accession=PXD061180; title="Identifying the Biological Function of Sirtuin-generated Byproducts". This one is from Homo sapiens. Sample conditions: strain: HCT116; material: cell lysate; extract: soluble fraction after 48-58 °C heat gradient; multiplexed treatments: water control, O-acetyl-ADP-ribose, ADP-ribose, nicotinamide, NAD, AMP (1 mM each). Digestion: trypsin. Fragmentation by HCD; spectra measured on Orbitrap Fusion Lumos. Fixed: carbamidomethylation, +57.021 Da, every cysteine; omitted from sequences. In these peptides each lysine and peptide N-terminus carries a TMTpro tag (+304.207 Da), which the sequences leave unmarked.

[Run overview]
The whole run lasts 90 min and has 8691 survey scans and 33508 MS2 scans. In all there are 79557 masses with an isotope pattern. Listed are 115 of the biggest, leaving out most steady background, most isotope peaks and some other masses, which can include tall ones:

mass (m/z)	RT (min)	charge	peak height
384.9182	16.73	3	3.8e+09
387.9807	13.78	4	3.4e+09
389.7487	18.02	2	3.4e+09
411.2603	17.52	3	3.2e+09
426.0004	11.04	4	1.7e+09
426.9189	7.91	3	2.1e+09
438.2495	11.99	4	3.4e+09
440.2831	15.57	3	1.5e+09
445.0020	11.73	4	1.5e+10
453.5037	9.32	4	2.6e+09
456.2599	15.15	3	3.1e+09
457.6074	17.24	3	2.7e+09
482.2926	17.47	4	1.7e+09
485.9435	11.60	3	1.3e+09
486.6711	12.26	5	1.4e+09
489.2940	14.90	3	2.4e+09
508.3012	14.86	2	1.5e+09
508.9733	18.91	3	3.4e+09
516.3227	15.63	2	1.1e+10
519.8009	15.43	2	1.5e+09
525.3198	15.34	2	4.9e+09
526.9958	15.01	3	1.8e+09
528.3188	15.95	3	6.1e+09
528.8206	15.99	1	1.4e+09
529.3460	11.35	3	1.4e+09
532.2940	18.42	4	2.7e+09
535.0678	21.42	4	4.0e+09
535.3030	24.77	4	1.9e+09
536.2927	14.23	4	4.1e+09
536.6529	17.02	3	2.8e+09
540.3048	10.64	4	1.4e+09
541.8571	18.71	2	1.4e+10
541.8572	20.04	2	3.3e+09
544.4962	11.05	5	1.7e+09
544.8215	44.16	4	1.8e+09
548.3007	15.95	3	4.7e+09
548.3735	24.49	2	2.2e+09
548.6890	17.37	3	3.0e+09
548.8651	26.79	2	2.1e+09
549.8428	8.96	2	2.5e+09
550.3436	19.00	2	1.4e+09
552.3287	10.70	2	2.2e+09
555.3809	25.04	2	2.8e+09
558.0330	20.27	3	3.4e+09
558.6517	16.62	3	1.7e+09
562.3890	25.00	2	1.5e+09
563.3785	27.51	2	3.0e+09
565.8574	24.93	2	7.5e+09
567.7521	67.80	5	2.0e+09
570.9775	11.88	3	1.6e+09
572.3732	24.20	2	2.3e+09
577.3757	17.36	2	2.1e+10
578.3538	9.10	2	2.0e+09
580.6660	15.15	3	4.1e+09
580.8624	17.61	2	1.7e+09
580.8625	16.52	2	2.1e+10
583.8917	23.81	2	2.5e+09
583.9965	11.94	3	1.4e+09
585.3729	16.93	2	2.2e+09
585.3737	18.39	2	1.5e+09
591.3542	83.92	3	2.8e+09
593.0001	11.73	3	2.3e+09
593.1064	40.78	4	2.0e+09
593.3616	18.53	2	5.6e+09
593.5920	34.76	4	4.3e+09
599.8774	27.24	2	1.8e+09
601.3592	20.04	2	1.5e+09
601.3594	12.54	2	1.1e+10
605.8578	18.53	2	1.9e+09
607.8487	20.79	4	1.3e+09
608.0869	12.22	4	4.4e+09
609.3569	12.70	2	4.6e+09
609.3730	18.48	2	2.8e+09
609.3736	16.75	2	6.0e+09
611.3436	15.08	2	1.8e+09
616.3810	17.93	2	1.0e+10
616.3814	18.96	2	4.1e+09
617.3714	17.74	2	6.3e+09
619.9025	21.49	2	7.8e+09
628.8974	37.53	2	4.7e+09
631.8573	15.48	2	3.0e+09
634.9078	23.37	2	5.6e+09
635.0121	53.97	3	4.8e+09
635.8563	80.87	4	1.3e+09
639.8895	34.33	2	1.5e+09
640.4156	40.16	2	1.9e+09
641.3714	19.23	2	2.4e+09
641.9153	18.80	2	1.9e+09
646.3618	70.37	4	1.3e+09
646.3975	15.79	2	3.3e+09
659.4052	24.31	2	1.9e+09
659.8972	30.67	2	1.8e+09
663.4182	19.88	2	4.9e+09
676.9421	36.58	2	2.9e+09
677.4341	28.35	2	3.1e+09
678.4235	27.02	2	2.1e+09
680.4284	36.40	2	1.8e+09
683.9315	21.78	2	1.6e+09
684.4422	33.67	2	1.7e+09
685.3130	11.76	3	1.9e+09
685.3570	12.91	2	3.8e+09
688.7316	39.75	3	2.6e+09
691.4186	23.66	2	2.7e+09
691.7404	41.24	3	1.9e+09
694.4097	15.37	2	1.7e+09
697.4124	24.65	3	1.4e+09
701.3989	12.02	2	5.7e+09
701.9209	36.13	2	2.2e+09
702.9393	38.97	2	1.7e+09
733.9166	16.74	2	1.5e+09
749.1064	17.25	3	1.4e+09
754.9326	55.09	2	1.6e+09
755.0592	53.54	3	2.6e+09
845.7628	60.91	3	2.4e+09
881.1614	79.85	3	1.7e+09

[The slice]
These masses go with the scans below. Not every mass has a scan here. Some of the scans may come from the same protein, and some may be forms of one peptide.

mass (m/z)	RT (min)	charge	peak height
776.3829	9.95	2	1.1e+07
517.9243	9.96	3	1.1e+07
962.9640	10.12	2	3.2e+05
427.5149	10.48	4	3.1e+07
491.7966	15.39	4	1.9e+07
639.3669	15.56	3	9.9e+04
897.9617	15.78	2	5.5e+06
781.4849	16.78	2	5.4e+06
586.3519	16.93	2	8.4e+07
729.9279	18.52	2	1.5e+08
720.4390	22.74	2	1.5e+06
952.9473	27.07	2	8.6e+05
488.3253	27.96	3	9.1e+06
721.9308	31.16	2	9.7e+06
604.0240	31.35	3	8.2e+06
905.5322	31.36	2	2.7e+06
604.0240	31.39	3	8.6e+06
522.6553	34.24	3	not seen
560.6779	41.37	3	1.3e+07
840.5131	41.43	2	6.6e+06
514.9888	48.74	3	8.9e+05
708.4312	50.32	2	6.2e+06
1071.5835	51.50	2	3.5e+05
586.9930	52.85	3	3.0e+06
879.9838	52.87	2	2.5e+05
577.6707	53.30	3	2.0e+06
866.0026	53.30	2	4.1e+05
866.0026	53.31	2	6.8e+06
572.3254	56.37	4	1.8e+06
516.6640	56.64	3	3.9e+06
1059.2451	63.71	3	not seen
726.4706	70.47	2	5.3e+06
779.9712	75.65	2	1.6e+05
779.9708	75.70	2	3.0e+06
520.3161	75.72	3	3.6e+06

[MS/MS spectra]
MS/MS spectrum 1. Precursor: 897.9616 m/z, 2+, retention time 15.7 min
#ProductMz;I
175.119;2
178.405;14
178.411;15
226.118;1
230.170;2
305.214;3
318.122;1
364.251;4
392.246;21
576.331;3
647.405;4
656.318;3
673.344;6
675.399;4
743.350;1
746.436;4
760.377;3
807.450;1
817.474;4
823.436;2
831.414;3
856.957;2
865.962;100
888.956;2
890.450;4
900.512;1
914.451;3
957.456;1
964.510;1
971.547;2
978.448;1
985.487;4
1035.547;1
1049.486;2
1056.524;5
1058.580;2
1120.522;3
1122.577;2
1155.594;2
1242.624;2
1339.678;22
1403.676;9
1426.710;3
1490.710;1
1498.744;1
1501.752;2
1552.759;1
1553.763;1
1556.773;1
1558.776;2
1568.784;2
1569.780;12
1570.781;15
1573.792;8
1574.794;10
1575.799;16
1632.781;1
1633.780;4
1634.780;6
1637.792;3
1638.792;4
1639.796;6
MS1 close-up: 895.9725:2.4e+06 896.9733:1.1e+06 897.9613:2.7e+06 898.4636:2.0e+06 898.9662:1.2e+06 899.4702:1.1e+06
What it could be:
1. SPSVAAM[Oxidation]ASPQLCR | 99%
Source protein: Isoform 2 of 3-mercaptopyruvate sulfurtransferase (MPST, P25325-2)
Labelled peaks: 175.12: y1 | 305.21: intact tag | 318.12: y2-NH3 | 364.25: a1 | 392.25: b1 | 576.33: b3 | 647.41: a4 | 656.32: y5-NH3 | 673.34: y5 | 675.40: b4 | 743.35: y6-NH3 | 746.44: b5 | 760.38: y6 | 817.47: b6 | 831.41: y7 | 865.96: p-CH4SO^2 | 888.96: p-H2O^2 | 900.51: b7-CH4SO | 914.45: y8-CH4SO | 964.51: b7 | 971.55: b8-CH4SO | 978.45: y8 | 985.49: y9-CH4SO | 1035.55: b8 | 1049.49: y9 | 1056.52: y10-CH4SO | 1058.58: b9-CH4SO | 1120.52: y10 | 1122.58: b9 | 1155.59: y11-CH4SO | 1242.62: y12-CH4SO | 1339.68: y13-CH4SO | 1403.68: y13

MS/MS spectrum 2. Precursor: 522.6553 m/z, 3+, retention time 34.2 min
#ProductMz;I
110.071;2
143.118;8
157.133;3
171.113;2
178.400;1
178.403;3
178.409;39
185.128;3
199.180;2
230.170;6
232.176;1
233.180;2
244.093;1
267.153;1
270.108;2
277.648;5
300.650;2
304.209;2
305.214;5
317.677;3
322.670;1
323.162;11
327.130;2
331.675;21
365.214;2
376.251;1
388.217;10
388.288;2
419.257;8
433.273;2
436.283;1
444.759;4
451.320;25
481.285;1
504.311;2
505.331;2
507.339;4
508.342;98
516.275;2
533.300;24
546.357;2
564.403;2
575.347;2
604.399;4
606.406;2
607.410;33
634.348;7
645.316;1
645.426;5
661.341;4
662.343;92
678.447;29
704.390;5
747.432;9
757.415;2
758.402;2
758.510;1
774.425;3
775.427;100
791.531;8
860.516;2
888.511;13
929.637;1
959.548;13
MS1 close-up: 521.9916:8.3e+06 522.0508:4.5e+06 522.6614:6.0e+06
What it could be:
1. NNELIAVGK | 99%
Source protein: CCN family member 1 (CCN1, O00622)
Labelled peaks: 143.12: int AV-CO | 157.13: int IA-CO | 171.11: int AV | 185.13: int IA | 244.09: int NE | 304.21: y3^2 | 305.21: intact tag | 419.26: b1 | 451.32: y1 | 508.34: y2 | 516.28: b2-NH3 | 533.30: b2 | 607.41: y3 | 634.35: a3 | 645.32: b3-NH3 | 662.34: b3 | 678.45: y4 | 747.43: a4 | 757.42: b4-H2O | 758.40: b4-NH3 | 775.43: b4 | 791.53: y5 | 860.52: a5 | 888.51: b5 | 959.55: b6

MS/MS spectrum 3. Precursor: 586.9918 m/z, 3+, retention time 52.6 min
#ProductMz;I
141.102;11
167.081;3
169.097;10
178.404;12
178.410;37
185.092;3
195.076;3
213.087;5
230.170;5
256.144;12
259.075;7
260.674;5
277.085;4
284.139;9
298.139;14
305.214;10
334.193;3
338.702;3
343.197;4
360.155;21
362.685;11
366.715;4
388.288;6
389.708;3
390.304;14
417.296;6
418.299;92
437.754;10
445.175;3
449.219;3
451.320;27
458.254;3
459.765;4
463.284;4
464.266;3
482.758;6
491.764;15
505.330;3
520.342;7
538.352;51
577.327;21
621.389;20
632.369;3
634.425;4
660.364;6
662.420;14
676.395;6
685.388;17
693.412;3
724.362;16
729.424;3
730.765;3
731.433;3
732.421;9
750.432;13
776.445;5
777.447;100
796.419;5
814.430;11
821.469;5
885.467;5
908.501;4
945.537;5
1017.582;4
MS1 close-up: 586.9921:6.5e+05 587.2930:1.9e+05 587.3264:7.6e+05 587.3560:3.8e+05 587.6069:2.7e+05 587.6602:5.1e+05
What it could be:
1. IPFDPAEM[Oxidation]SK | 99%
Source protein: Antiviral innate immune response receptor RIG-I (RIGI, O95786)
Labelled peaks: 141.10: int PA-CO | 169.10: int PA | 185.09: int DP-CO | 213.09: int DP | 259.08: int EM[Oxidation]-H2O | 260.67: y2-H2O^2 | 277.09: int EM[Oxidation] | 298.14: int PAE | 305.21: intact tag | 334.19: y3-H2O^2 | 343.20: y3^2 | 360.16: int PFD | 390.30: a1 | 418.30: b1 | 445.18: int PAEM[Oxidation] | 451.32: y1 | 459.77: y6-CH4SO^2 | 482.76: y6-H2O^2 | 491.76: y6^2 | 520.34: y2-H2O | 538.35: y2 | 621.39: y3-CH4SO | 634.43: a3 | 662.42: b3 | 685.39: y3 | 750.43: y4-CH4SO | 777.45: b4 | 796.42: y4-H2O | 814.43: y4 | 821.47: y5-CH4SO | 885.47: y5 | 945.54: b6

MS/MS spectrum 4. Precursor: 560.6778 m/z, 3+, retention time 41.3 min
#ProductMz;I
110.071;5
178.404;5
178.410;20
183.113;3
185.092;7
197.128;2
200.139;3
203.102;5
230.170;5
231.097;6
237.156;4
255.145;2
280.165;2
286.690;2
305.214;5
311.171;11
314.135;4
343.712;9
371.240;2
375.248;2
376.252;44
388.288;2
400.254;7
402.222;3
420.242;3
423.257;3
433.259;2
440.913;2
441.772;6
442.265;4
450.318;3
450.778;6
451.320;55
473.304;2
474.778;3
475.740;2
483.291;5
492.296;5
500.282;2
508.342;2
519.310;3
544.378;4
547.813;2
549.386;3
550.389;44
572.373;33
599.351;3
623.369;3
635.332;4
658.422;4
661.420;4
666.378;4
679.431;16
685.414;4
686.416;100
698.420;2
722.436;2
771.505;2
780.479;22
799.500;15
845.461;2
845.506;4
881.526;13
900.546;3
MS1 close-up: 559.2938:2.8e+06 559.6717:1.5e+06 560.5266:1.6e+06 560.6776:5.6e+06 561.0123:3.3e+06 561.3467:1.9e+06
What it could be:
1. APVNITTEVK | 99%
Source protein: Elongation factor 1-alpha 2 (EEF1A2, Q05639)
Labelled peaks: 185.09: int TT-H2O | 197.13: int PV | 203.10: int TT | 231.10: int TE | 305.21: intact tag | 311.17: int PVN | 376.25: b1 | 451.32: y1 | 473.30: b2 | 544.38: a3 | 550.39: y2 | 572.37: b3 | 658.42: a4 | 661.42: y3-H2O | 679.43: y3 | 686.42: b4 | 771.51: a5 | 780.48: y4 | 799.50: b5 | 881.53: y5 | 900.55: b6

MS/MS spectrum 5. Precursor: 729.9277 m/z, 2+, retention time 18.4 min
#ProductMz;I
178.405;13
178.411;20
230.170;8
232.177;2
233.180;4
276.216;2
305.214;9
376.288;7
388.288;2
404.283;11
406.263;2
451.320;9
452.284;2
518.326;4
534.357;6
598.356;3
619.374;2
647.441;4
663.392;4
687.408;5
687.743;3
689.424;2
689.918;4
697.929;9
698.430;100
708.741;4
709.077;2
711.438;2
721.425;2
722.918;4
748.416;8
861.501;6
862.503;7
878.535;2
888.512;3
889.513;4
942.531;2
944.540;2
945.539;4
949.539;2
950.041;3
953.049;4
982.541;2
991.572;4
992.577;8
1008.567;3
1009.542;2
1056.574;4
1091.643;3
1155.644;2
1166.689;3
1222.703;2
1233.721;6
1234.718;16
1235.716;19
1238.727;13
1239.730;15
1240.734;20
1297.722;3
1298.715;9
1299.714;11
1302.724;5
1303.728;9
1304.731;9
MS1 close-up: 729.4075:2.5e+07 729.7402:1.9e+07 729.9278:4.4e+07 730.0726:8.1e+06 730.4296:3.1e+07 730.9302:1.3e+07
What it could be:
1. VNTELM[Oxidation]K | 90%
Source protein: Tripeptidyl-peptidase 1 (TPP1, O14773)
Labelled peaks: 305.21: intact tag | 376.29: a1 | 404.28: b1 | 451.32: y1 | 518.33: b2 | 534.36: y2-CH4SO | 598.36: y2 | 619.37: b3 | 647.44: y3-CH4SO | 697.93: p-CH4SO^2 | 711.44: y3 | 748.42: b4 | 861.50: b5 | 862.50: b5 13C | 944.54: b6-CH4SO | 991.57: y6-CH4SO

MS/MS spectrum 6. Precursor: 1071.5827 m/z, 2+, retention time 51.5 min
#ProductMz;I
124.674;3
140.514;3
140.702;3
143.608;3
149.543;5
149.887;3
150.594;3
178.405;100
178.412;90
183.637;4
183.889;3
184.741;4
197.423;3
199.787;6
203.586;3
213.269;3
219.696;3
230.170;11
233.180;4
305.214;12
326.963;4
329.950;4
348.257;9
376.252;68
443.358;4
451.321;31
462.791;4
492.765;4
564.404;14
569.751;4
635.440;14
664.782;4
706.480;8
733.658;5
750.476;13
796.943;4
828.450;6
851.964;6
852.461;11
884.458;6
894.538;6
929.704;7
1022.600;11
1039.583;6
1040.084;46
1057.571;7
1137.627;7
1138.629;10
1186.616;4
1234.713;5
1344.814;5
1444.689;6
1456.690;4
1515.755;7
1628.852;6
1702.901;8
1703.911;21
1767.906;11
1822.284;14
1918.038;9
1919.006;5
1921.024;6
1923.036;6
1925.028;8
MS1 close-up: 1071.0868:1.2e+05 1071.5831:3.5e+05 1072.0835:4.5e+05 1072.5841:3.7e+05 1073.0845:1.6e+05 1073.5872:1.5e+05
What it could be:
1. APGM[Oxidation]NTIDQGMAALK | 99%
Source protein: YTH domain-containing family protein 2 (YTHDF2, Q9Y5A9)
Labelled peaks: 305.21: intact tag | 348.26: a1 | 376.25: b1 | 451.32: y1 | 564.40: y2 | 635.44: y3 | 706.48: y4 | 828.45: b6-CH4SO | 894.54: y6 | 1022.60: y7 | 1039.58: p-CH4SO^2 | 1137.63: y8 | 1138.63: y8 13C

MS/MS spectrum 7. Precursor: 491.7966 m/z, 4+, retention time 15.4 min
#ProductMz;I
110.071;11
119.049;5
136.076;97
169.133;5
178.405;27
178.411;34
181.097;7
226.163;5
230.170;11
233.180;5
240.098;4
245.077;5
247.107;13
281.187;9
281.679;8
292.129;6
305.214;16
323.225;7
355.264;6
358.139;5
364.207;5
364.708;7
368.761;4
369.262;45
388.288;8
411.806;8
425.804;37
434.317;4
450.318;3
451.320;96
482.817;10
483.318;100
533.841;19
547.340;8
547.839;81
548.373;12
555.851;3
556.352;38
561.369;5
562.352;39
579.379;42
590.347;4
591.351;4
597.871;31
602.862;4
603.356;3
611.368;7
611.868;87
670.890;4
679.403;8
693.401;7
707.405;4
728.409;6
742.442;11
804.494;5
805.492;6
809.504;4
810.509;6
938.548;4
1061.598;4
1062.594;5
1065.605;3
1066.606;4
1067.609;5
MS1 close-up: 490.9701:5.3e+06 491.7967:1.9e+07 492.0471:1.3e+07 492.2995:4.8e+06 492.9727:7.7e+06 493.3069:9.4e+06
What it could be:
1. KLDEQYQK | 99%
Source protein: Prefoldin subunit 3 (VBP1, P61758)
Labelled peaks: 136.08: imm(Y) | 226.16: y1^2 | 245.08: int DE | 281.68: y2-NH3^2 | 292.13: int QY | 305.21: intact tag | 369.26: b1^2 | 425.80: b2^2 | 451.32: y1 | 483.32: b3^2 | 547.84: b4^2 | 561.37: y2-H2O | 562.35: y2-NH3 | 579.38: y2 | 602.86: b5-H2O^2 | 603.36: b5-NH3^2 | 611.87: b5^2 | 693.40: b6^2 | 742.44: y3

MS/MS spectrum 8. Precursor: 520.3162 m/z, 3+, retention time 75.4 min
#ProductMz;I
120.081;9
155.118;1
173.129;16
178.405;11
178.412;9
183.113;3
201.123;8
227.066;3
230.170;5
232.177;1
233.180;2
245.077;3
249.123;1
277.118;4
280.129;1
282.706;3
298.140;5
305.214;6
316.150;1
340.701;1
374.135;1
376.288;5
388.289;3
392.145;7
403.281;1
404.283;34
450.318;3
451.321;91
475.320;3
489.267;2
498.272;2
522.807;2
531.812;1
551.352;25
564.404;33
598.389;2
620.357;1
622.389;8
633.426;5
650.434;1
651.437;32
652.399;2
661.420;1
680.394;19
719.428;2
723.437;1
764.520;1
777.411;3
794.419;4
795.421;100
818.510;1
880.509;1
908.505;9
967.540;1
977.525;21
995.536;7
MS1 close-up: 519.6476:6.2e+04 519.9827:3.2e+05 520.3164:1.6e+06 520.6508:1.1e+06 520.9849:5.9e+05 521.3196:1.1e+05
What it could be:
1. VFEDLSLK | 99%
Source protein: Trifunctional enzyme subunit alpha, mitochondrial (HADHA, P40939)
Labelled peaks: 120.08: imm(F) | 173.13: int LS-CO | 183.11: int LS-H2O | 201.12: int LS | 227.07: int ED-H2O | 245.08: int ED | 249.12: int FE-CO | 277.12: int FE | 282.71: y2^2 | 298.14: int DLS-H2O | 305.21: intact tag | 316.15: int DLS | 374.14: int FED-H2O | 376.29: a1 | 392.15: int FED | 404.28: b1 | 451.32: y1 | 551.35: b2 | 564.40: y2 | 633.43: y3-H2O | 651.44: y3 | 652.40: a3 | 680.39: b3 | 764.52: y4 | 777.41: b4-H2O | 795.42: b4 | 880.51: a5 | 908.51: b5 | 967.54: a6 | 977.53: b6-H2O | 995.54: b6

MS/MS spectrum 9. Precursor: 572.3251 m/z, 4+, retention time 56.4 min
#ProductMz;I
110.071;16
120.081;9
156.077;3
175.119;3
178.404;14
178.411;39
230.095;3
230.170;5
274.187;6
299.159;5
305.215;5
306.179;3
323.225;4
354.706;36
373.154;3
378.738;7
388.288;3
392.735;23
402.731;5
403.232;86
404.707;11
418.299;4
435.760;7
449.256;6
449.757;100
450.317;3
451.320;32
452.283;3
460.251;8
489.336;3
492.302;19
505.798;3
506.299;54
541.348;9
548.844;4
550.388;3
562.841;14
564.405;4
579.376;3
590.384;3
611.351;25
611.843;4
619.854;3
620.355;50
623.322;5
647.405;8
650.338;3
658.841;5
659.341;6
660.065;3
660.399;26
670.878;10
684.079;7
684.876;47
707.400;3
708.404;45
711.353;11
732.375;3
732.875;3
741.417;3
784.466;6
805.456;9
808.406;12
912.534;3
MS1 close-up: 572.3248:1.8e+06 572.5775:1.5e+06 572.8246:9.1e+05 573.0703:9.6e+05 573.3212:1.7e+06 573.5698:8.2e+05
What it could be:
1. IATGHNIIDELPPCK | 99%
Source protein: Synaptophysin-like protein 1 (SYPL1, Q16563)
Labelled peaks: 110.07: imm(H) | 305.22: intact tag | 306.18: y2^2 | 354.71: y3^2 | 392.74: b5^2 | 403.23: y4^2 | 418.30: b1 | 449.76: b6^2 | 451.32: y1 | 489.34: b2 | 506.30: b7^2 | 562.84: b8^2 | 590.38: b3 | 611.35: y2 | 611.84: b9-NH3^2 | 620.36: b9^2 | 647.41: b4 | 684.88: b10^2 | 708.40: y3 | 741.42: b11^2 | 784.47: b5 | 805.46: y4

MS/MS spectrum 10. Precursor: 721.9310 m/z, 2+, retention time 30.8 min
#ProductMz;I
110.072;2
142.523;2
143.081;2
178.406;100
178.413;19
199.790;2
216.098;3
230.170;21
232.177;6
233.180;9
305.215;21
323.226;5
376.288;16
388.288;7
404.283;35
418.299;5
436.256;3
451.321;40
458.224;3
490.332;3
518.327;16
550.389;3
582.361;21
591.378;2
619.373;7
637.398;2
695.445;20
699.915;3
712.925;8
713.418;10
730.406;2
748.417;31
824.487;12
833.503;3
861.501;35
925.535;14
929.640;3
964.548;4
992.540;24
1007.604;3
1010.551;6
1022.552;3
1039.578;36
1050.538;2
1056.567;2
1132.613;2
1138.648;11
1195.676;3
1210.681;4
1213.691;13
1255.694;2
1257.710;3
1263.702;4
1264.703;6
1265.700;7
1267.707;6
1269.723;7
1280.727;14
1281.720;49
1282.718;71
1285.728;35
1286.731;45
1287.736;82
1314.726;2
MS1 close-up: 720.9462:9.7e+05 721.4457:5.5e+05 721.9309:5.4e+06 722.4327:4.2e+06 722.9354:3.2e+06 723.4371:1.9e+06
Against scan 5, this peptide measures about 15.99 Da lighter. Shared peaks include that scan's b1, b2, b3, b4, b5 and y1. Shifted by that mass: that scan's y2 to 582.36, y3 to 695.45.
What it could be:
1. VNTELMK | 99%
Source protein: Tripeptidyl-peptidase 1 (TPP1, O14773)
Labelled peaks: 305.22: intact tag | 376.29: a1 | 404.28: b1 | 451.32: y1 | 458.22: int NTEL | 490.33: a2 | 518.33: b2 | 582.36: y2 | 591.38: a3 | 619.37: b3 | 695.45: y3 | 712.93: p-H2O^2 | 713.42: p-NH3^2 | 730.41: b4-H2O | 748.42: b4 | 824.49: y4 | 833.50: a5 | 861.50: b5 | 925.54: y5 | 964.55: a6 | 992.54: b6 | 1022.55: y6-NH3 | 1039.58: y6

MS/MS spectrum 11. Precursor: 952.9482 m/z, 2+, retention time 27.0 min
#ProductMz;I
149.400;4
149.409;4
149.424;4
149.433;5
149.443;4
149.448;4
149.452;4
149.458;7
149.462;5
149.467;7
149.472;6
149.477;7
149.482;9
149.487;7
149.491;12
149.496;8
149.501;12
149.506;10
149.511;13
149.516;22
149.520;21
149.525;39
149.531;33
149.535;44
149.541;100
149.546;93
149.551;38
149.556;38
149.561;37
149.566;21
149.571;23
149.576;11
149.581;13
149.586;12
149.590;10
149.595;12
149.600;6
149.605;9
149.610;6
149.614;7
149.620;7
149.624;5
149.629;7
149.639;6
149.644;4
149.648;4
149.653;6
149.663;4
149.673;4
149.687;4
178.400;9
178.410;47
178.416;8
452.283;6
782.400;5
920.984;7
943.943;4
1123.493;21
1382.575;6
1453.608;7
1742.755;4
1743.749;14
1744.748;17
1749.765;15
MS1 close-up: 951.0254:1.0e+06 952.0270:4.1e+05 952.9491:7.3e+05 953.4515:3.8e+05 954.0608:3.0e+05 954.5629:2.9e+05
What it could be:
1. FASGDSGAGCWSVSGR | 60%
2. something unlisted | 40%
Source protein: Tripeptidyl-peptidase 1 (TPP1, O14773), if the peptide is right
Labelled peaks: 452.28: b1 | 782.40: b5 | 943.94: p-H2O^2 | 1123.49: y11 | 1382.58: y14 | 1453.61: y15

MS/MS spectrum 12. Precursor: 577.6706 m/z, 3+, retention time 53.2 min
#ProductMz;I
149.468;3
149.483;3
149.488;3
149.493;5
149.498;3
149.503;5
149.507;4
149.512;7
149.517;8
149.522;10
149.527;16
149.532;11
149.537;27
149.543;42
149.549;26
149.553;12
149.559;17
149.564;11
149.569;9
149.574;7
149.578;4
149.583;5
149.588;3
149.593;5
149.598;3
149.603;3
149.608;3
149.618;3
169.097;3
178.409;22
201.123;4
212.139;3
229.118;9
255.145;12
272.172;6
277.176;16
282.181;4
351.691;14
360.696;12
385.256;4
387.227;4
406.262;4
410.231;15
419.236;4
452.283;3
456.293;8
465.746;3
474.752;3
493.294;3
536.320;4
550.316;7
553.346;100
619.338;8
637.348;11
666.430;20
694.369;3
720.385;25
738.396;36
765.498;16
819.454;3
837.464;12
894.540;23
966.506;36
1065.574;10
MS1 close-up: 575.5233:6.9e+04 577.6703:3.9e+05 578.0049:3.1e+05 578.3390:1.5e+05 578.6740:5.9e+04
What it could be:
1. TSGSTVEVIPALPR | 99%
Source protein: Trafficking protein particle complex subunit 9 (TRAPPC9, Q96Q05)
Labelled peaks: 169.10: int PA | 201.12: int TV | 229.12: int VE | 255.15: y2-NH3 | 272.17: y2 | 277.18: y5^2 | 282.18: int IPA | 385.26: y3 | 406.26: b1 | 456.29: y4 | 493.29: b2 | 536.32: y5-NH3 | 550.32: b3 | 553.35: y5 | 619.34: b4-H2O | 637.35: b4 | 666.43: y6 | 720.39: b5-H2O | 738.40: b5 | 765.50: y7 | 819.45: b6-H2O | 837.46: b6 | 894.54: y8 | 966.51: b7 | 1065.57: b8

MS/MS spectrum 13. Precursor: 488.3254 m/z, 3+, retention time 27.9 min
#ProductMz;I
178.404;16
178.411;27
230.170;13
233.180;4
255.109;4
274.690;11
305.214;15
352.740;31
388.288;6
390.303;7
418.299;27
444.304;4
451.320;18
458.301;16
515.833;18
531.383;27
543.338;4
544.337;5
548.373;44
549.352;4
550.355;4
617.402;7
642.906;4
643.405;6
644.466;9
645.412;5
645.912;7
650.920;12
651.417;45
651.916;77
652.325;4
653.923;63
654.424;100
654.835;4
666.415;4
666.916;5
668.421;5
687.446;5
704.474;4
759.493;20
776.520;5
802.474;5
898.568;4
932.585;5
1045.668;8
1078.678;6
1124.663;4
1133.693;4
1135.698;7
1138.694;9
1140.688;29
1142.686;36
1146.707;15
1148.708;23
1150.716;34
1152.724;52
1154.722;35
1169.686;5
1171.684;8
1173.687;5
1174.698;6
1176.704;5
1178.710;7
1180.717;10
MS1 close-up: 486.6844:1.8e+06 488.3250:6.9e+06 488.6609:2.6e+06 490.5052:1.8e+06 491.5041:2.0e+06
What it could be:
1. ILLDRPK | 99%
Source protein: MAP kinase-activated protein kinase 5 (MAPKAPK5, Q8IW41)
Labelled peaks: 274.69: y2^2 | 305.21: intact tag | 352.74: y3^2 | 390.30: a1 | 418.30: b1 | 451.32: y1 | 458.30: b5^2 | 531.38: b2 | 548.37: y2 | 644.47: b3 | 687.45: y3-NH3 | 704.47: y3 | 759.49: b4 | 802.47: y4-NH3 | 898.57: b5-NH3 | 932.59: y5 | 1045.67: y6

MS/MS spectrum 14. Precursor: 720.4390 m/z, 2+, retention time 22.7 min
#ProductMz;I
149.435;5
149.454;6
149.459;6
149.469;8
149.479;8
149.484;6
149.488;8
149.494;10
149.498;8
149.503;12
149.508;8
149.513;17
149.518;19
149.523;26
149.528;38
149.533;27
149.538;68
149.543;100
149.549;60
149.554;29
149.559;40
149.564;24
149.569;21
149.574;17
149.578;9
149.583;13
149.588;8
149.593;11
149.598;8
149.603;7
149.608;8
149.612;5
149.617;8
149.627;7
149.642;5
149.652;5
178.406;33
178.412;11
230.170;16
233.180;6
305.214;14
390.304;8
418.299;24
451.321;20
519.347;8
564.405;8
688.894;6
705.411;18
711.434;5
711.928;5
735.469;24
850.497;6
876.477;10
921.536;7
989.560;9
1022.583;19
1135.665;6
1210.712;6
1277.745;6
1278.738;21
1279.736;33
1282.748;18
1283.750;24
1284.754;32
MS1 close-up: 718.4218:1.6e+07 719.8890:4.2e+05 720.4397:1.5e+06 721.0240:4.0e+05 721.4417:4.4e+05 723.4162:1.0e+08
What it could be:
1. ITADGNLK | 99%
Source protein: Molybdenum cofactor biosynthesis protein 1 (MOCS1, Q9NZB8)
Labelled peaks: 305.21: intact tag | 390.30: a1 | 418.30: b1 | 451.32: y1 | 519.35: b2 | 564.41: y2 | 705.41: b4 | 711.43: p-H2O^2 | 711.93: p-NH3^2 | 735.47: y4 | 850.50: y5 | 876.48: b6 | 921.54: y6 | 989.56: b7 | 1022.58: y7

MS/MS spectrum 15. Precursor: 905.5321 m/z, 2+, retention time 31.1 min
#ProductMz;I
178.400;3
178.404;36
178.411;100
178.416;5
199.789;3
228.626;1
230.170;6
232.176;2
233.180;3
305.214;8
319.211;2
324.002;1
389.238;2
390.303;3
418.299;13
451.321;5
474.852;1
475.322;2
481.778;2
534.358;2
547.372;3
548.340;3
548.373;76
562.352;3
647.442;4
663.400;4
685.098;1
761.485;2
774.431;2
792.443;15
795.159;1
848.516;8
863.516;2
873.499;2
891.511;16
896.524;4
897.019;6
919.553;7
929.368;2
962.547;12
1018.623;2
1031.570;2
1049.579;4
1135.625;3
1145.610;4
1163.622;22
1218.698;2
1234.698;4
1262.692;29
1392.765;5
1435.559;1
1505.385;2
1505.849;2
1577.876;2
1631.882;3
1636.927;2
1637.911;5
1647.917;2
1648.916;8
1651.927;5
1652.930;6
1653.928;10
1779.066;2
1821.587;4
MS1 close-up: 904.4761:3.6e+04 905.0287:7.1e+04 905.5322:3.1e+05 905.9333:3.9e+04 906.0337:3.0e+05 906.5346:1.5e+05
What it could be:
1. LGSTEVASNVPK | 99%
Source protein: YTH domain-containing family protein 2 (YTHDF2, Q9Y5A9)
Labelled peaks: 305.21: intact tag | 390.30: a1 | 418.30: b1 | 451.32: y1 | 475.32: b2 | 534.36: a3 | 548.37: y2 | 562.35: b3 | 647.44: y3 | 663.40: b4 | 761.49: y4 | 774.43: b5-H2O | 792.44: b5 | 848.52: y5 | 863.52: a6 | 873.50: b6-H2O | 891.51: b6 | 896.52: p-H2O^2 | 897.02: p-NH3^2 | 919.55: y6 | 962.55: b7 | 1018.62: y7 | 1031.57: b8-H2O | 1049.58: b8 | 1135.63: a9 | 1145.61: b9-H2O | 1163.62: b9 | 1234.70: a10 | 1262.69: b10 | 1392.77: y11

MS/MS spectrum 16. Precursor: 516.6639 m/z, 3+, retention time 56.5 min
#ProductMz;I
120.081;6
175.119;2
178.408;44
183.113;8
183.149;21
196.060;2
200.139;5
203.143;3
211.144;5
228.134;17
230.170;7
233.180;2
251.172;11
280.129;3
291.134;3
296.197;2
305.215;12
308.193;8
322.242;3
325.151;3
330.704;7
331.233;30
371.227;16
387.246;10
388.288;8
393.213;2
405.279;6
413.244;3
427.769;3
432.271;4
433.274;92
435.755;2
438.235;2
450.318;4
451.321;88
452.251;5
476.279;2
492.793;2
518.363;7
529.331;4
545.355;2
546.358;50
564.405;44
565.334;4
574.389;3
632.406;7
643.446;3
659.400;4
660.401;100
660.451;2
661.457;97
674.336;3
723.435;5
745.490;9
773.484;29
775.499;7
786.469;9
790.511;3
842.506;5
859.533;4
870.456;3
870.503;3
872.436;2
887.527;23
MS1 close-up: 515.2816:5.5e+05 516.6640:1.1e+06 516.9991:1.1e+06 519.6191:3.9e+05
What it could be:
1. QINLNPLK | 99%
Source protein: Synaptophysin-like protein 1 (SYPL1, Q16563)
Labelled peaks: 183.15: int PL-CO | 200.14: int IN-CO | 211.14: int PL | 228.13: int IN | 305.22: intact tag | 331.23: y3^2 | 405.28: a1 | 433.27: b1 | 451.32: y1 | 518.36: a2 | 529.33: b2-NH3 | 546.36: b2 | 564.41: y2 | 632.41: a3 | 643.45: y3-H2O | 660.40: b3 | 661.46: y3 | 745.49: a4 | 773.48: b4 | 775.50: y4 | 859.53: a5 | 870.50: b5-NH3 | 887.53: b5

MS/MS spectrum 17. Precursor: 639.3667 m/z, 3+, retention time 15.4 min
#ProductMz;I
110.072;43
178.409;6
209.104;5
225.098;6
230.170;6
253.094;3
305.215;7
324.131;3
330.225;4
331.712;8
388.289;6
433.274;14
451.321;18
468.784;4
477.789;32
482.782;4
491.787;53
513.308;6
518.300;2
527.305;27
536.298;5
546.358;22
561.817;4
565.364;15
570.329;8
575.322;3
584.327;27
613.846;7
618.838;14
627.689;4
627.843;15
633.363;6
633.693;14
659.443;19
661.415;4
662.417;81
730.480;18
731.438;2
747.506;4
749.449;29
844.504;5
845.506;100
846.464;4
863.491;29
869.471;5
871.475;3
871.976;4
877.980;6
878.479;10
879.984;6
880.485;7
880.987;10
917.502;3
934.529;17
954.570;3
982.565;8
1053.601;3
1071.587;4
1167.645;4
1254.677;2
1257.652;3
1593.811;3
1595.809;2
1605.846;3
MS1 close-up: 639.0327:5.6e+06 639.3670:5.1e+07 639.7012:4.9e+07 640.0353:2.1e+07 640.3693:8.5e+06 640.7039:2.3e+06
What it could be:
1. QLLADHANSPNK | 99%
Source protein: Trifunctional enzyme subunit alpha, mitochondrial (HADHA, P40939)
Labelled peaks: 110.07: imm(H) | 209.10: int HA | 225.10: int DH-CO | 253.09: int DH | 305.22: intact tag | 324.13: int ADH | 331.71: y3^2 | 433.27: b1 | 451.32: y1 | 482.78: b6-H2O^2 | 491.79: b6^2 | 518.30: b7-H2O^2 | 527.31: b7^2 | 536.30: y7^2 | 546.36: b2 | 565.36: y2 | 575.32: b8-H2O^2 | 584.33: b8^2 | 618.84: b9-H2O^2 | 627.84: b9^2 | 633.36: p-H2O^3 | 633.69: p-NH3^3 | 659.44: b3 | 662.42: y3 | 730.48: b4 | 731.44: y4-H2O | 749.45: y4 | 845.51: b5 | 846.46: y5-NH3 | 863.49: y5 | 917.50: y6-NH3 | 934.53: y6 | 954.57: a6 | 982.57: b6 | 1053.60: b7 | 1071.59: y7 | 1167.65: b8 | 1254.68: b9 | 1257.65: y9

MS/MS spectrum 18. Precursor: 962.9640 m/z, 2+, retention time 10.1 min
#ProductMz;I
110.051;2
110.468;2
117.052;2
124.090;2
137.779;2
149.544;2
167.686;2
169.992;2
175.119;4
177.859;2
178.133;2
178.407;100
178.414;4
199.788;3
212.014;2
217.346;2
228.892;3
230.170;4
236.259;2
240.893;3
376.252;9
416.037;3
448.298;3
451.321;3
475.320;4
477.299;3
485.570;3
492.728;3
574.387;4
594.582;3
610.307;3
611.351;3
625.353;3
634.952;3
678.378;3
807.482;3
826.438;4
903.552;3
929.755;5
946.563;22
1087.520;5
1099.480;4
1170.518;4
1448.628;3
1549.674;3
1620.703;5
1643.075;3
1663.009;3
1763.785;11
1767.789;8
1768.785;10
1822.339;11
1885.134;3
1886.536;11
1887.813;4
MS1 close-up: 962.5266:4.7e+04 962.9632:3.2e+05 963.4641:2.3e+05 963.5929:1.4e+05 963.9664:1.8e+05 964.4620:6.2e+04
What it could be:
1. ATGGSCTCAGSCK | 90%
Source protein: Metallothionein-1E (MT1E, P04732)
Labelled peaks: 376.25: b1 | 451.32: y1 | 477.30: b2 | 611.35: y2 | 678.38: b5 | 826.44: y5 | 1087.52: y7 | 1099.48: b8 | 1170.52: b9 | 1448.63: y11 | 1549.67: y12

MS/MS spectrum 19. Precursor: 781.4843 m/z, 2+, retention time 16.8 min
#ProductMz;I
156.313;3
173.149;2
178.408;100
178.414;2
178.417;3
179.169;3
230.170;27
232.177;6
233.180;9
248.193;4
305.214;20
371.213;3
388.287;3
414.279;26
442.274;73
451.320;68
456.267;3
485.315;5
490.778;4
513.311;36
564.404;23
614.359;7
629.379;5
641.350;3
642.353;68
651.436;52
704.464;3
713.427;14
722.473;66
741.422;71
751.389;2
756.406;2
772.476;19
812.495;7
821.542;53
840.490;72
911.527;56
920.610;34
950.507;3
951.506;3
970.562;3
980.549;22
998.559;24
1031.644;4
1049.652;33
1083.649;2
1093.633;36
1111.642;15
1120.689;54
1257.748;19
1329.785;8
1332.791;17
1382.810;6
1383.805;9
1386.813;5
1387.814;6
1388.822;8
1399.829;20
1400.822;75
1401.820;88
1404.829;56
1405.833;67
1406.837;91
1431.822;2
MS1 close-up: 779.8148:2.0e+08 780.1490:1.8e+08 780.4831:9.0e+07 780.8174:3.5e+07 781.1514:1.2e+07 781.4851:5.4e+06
What it could be:
1. HAEVVASIK | 99%
Source protein: Na(+)/H(+) exchange regulatory cofactor NHE-RF2 (NHERF2, Q15599)
Labelled peaks: 305.21: intact tag | 371.21: b4^2 | 414.28: a1 | 442.27: b1 | 451.32: y1 | 456.27: b6^2 | 485.32: a2 | 490.78: b7-H2O^2 | 513.31: b2 | 564.40: y2 | 614.36: a3 | 642.35: b3 | 651.44: y3 | 704.46: y4-H2O | 713.43: a4 | 722.47: y4 | 741.42: b4 | 772.48: p-H2O^2 | 812.50: a5 | 821.54: y5 | 840.49: b5 | 911.53: b6 | 920.61: y6 | 970.56: a7 | 980.55: b7-H2O | 998.56: b7 | 1031.64: y7-H2O | 1049.65: y7 | 1083.65: a8 | 1093.63: b8-H2O | 1111.64: b8 | 1120.69: y8

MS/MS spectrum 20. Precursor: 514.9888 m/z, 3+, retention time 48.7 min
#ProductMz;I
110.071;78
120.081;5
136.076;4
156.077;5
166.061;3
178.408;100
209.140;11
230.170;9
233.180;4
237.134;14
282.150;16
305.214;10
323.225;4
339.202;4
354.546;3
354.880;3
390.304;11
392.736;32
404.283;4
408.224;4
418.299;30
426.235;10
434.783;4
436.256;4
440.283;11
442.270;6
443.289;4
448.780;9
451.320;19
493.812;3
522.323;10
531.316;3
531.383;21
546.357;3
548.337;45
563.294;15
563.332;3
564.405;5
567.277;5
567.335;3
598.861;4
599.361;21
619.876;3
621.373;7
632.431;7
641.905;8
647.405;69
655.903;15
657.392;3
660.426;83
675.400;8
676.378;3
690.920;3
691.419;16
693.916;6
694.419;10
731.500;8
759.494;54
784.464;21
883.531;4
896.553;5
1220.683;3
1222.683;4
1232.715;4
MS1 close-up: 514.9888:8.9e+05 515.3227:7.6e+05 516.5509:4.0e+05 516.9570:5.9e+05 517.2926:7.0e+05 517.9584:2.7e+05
What it could be:
1. ILEVHVD[Dehydrated]K | 90%
Source protein: DnaJ homolog subfamily A member 2 (DNAJA2, O60884)
Labelled peaks: 110.07: imm(H) | 209.14: int VH-CO | 237.13: int VH | 305.21: intact tag | 390.30: a1 | 392.74: y4^2 | 418.30: b1 | 442.27: y5^2 | 448.78: b5^2 | 451.32: y1 | 531.32: y2-NH3 | 531.38: b2 | 548.34: y2 | 563.33: y7^2 | 632.43: a3 | 647.41: y3 | 660.43: b3 | 731.50: a4 | 759.49: b4 | 784.46: y4 | 883.53: y5 | 896.55: b5

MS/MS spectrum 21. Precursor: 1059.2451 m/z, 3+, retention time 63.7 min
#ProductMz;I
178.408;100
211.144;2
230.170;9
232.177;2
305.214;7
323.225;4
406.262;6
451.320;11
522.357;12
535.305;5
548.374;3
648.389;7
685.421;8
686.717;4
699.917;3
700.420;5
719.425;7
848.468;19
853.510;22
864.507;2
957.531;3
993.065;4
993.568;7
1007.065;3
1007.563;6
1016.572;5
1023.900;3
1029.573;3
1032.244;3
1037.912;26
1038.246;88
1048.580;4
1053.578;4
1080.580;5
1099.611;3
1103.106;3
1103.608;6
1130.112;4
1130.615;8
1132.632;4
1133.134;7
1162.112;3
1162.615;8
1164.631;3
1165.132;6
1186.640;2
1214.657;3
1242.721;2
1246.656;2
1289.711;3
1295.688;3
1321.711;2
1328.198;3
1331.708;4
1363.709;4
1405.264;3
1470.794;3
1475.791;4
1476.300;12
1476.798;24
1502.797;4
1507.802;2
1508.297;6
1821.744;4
What it could be:
1. TELAEPIAIRPTSETVM[Oxidation]YPAYAK | 99%
Source protein: Bifunctional glutamate/proline--tRNA ligase (EPRS1, P07814)
Labelled peaks: 305.21: intact tag | 406.26: b1 | 451.32: y1 | 522.36: y2 | 535.31: b2 | 648.39: b3 | 685.42: y3 | 699.92: b10^2 | 700.42: b10^2 13C | 719.43: b4 | 848.47: b5 | 853.51: y5 | 957.53: b15^2 | 1007.07: b16^2 | 1007.56: b16^2 13C | 1016.57: y6 | 1037.91: p-CH4SO^3 | 1038.25: p-CH4SO^3 13C | 1053.58: p-NH3^3 | 1080.58: b17^2 | 1099.61: y7-CH4SO | 1132.63: y18-CH4SO^2 | 1133.13: y18-CH4SO^2 13C | 1162.11: b18^2 | 1164.63: y18^2 | 1165.13: y18^2 13C | 1242.72: b9

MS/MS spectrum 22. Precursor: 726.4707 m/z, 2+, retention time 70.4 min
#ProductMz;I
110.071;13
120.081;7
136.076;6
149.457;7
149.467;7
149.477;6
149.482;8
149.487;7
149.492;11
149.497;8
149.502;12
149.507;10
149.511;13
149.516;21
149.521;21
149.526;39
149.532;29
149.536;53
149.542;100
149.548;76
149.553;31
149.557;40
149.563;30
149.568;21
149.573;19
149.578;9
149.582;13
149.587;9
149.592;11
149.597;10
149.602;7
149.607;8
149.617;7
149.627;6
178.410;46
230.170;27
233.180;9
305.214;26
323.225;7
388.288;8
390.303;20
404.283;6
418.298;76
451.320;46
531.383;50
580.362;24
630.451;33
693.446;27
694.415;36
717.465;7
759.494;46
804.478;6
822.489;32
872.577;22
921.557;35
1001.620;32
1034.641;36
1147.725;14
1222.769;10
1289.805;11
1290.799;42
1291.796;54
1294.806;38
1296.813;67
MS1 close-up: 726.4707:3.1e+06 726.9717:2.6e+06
What it could be:
1. LIVELEK | 90%
Source protein: Probable E3 ubiquitin-protein ligase TRIML2 (TRIML2, Q8N7C3)
Labelled peaks: 305.21: intact tag | 390.30: a1 | 418.30: b1 | 451.32: y1 | 531.38: b2 | 580.36: y2 | 630.45: b3 | 693.45: y3 | 717.47: p-H2O^2 | 759.49: b4 | 804.48: y4-H2O | 822.49: y4 | 872.58: b5 | 921.56: y5 | 1001.62: b6 | 1034.64: y6

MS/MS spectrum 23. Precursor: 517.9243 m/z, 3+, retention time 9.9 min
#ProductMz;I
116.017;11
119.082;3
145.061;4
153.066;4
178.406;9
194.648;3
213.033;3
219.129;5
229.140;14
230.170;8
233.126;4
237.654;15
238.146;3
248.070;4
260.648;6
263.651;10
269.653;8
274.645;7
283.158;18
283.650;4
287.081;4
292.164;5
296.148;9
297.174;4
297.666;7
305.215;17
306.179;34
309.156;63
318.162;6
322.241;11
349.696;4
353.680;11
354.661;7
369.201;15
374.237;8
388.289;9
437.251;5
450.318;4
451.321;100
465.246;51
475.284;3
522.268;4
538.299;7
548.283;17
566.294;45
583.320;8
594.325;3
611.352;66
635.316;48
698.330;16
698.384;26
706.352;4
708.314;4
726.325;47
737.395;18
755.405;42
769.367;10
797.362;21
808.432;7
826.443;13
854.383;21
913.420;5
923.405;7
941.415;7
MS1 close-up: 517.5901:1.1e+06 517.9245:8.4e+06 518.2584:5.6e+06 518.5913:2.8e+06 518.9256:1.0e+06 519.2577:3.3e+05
Against scan 18, this peptide measures about 373.16 Da lighter. The peaks in common include that scan's y1, y2 and y5. Moved by the same mass: scan 18's b8 to 726.33 (b3 here), b9 to 797.36 (b4 here).
What it could be:
1. CTCAGSCK | 99%
Source protein: Metallothionein-1E (MT1E, P04732) (or a close relative)
Labelled peaks: 145.06: int GS | 248.07: int SC | 297.67: y2-NH3^2 | 305.22: intact tag | 306.18: y2^2 | 349.70: y3^2 | 369.20: y4-H2O^2 | 437.25: a1 | 451.32: y1 | 465.25: b1 | 538.30: a2 | 548.28: b2-H2O | 566.29: b2 | 594.33: y2-NH3 | 611.35: y2 | 698.33: a3 | 698.38: y3 | 708.31: b3-H2O | 726.33: b3 | 737.40: y4-H2O | 755.41: y4 | 769.37: a4 | 797.36: b4 | 808.43: y5-H2O | 826.44: y5 | 854.38: b5 | 913.42: a6 | 923.41: b6-H2O | 941.42: b6

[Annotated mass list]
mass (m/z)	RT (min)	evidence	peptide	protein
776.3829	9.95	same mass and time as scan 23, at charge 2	CTCAGSCK	MT1E (or a close relative)
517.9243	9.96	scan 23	CTCAGSCK	MT1E (or a close relative)
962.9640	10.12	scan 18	ATGGSCTCAGSCK	MT1E
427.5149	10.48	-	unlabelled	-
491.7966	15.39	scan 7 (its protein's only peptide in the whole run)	KLDEQYQK	VBP1 (rests on one peptide)
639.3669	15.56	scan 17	QLLADHANSPNK	HADHA
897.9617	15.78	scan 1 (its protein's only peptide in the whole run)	SPSVAAM[Oxidation]ASPQLCR	MPST (rests on one peptide)
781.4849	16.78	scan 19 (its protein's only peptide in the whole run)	HAEVVASIK	NHERF2 (rests on one peptide)
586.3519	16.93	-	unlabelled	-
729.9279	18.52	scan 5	VNTELM[Oxidation]K	TPP1
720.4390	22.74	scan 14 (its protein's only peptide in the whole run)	ITADGNLK	MOCS1 (rests on one peptide)
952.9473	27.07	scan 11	FASGDSGAGCWSVSGR (uncertain)	TPP1, if the peptide is right
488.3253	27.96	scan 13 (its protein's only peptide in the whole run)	ILLDRPK	MAPKAPK5 (rests on one peptide)
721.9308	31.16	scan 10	VNTELMK	TPP1
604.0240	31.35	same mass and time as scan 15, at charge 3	LGSTEVASNVPK	YTHDF2
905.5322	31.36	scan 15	LGSTEVASNVPK	YTHDF2
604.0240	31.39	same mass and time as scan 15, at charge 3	LGSTEVASNVPK	YTHDF2
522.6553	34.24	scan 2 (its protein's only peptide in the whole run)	NNELIAVGK	CCN1 (rests on one peptide)
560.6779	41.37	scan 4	APVNITTEVK	EEF1A2
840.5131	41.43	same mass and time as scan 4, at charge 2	APVNITTEVK	EEF1A2
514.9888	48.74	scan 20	ILEVHVD[Dehydrated]K	DNAJA2
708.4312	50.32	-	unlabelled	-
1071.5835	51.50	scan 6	APGM[Oxidation]NTIDQGMAALK	YTHDF2
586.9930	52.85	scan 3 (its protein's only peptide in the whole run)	IPFDPAEM[Oxidation]SK	RIGI (rests on one peptide)
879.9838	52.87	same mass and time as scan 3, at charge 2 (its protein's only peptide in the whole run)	IPFDPAEM[Oxidation]SK	RIGI (rests on one peptide)
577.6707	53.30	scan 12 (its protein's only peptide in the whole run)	TSGSTVEVIPALPR	TRAPPC9 (rests on one peptide)
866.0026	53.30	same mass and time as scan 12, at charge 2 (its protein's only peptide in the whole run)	TSGSTVEVIPALPR	TRAPPC9 (rests on one peptide)
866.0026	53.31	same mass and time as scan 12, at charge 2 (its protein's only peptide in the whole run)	TSGSTVEVIPALPR	TRAPPC9 (rests on one peptide)
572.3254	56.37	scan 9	IATGHNIIDELPPCK	SYPL1
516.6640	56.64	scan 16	QINLNPLK	SYPL1
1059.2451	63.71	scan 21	TELAEPIAIRPTSETVM[Oxidation]YPAYAK	EPRS1
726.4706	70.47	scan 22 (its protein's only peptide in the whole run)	LIVELEK	TRIML2 (rests on one peptide)
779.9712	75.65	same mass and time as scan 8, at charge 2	VFEDLSLK	HADHA
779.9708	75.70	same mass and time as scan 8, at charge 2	VFEDLSLK	HADHA
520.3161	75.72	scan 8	VFEDLSLK	HADHA

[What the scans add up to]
- Scans 6 and 15: 2 peptides of YTH domain-containing family protein 2 (YTHDF2, Q9Y5A9). These scans cover residues 179-205 of its 579 residues.
- Scans 8 and 17: 2 peptides of Trifunctional enzyme subunit alpha, mitochondrial (HADHA, P40939). These scans cover residues 448-455 and 748-759 of its 763 residues.
- Scans 9 and 16: 2 peptides of Synaptophysin-like protein 1 (SYPL1, Q16563). These scans cover residues 23-30 and 180-194 of its 259 residues.
- Scans 18 and 23: 2 peptides of Metallothionein-1E (MT1E, P04732). These scans cover residues 8-20 of its 61 residues. 1 of the peptides could also come from a close relative.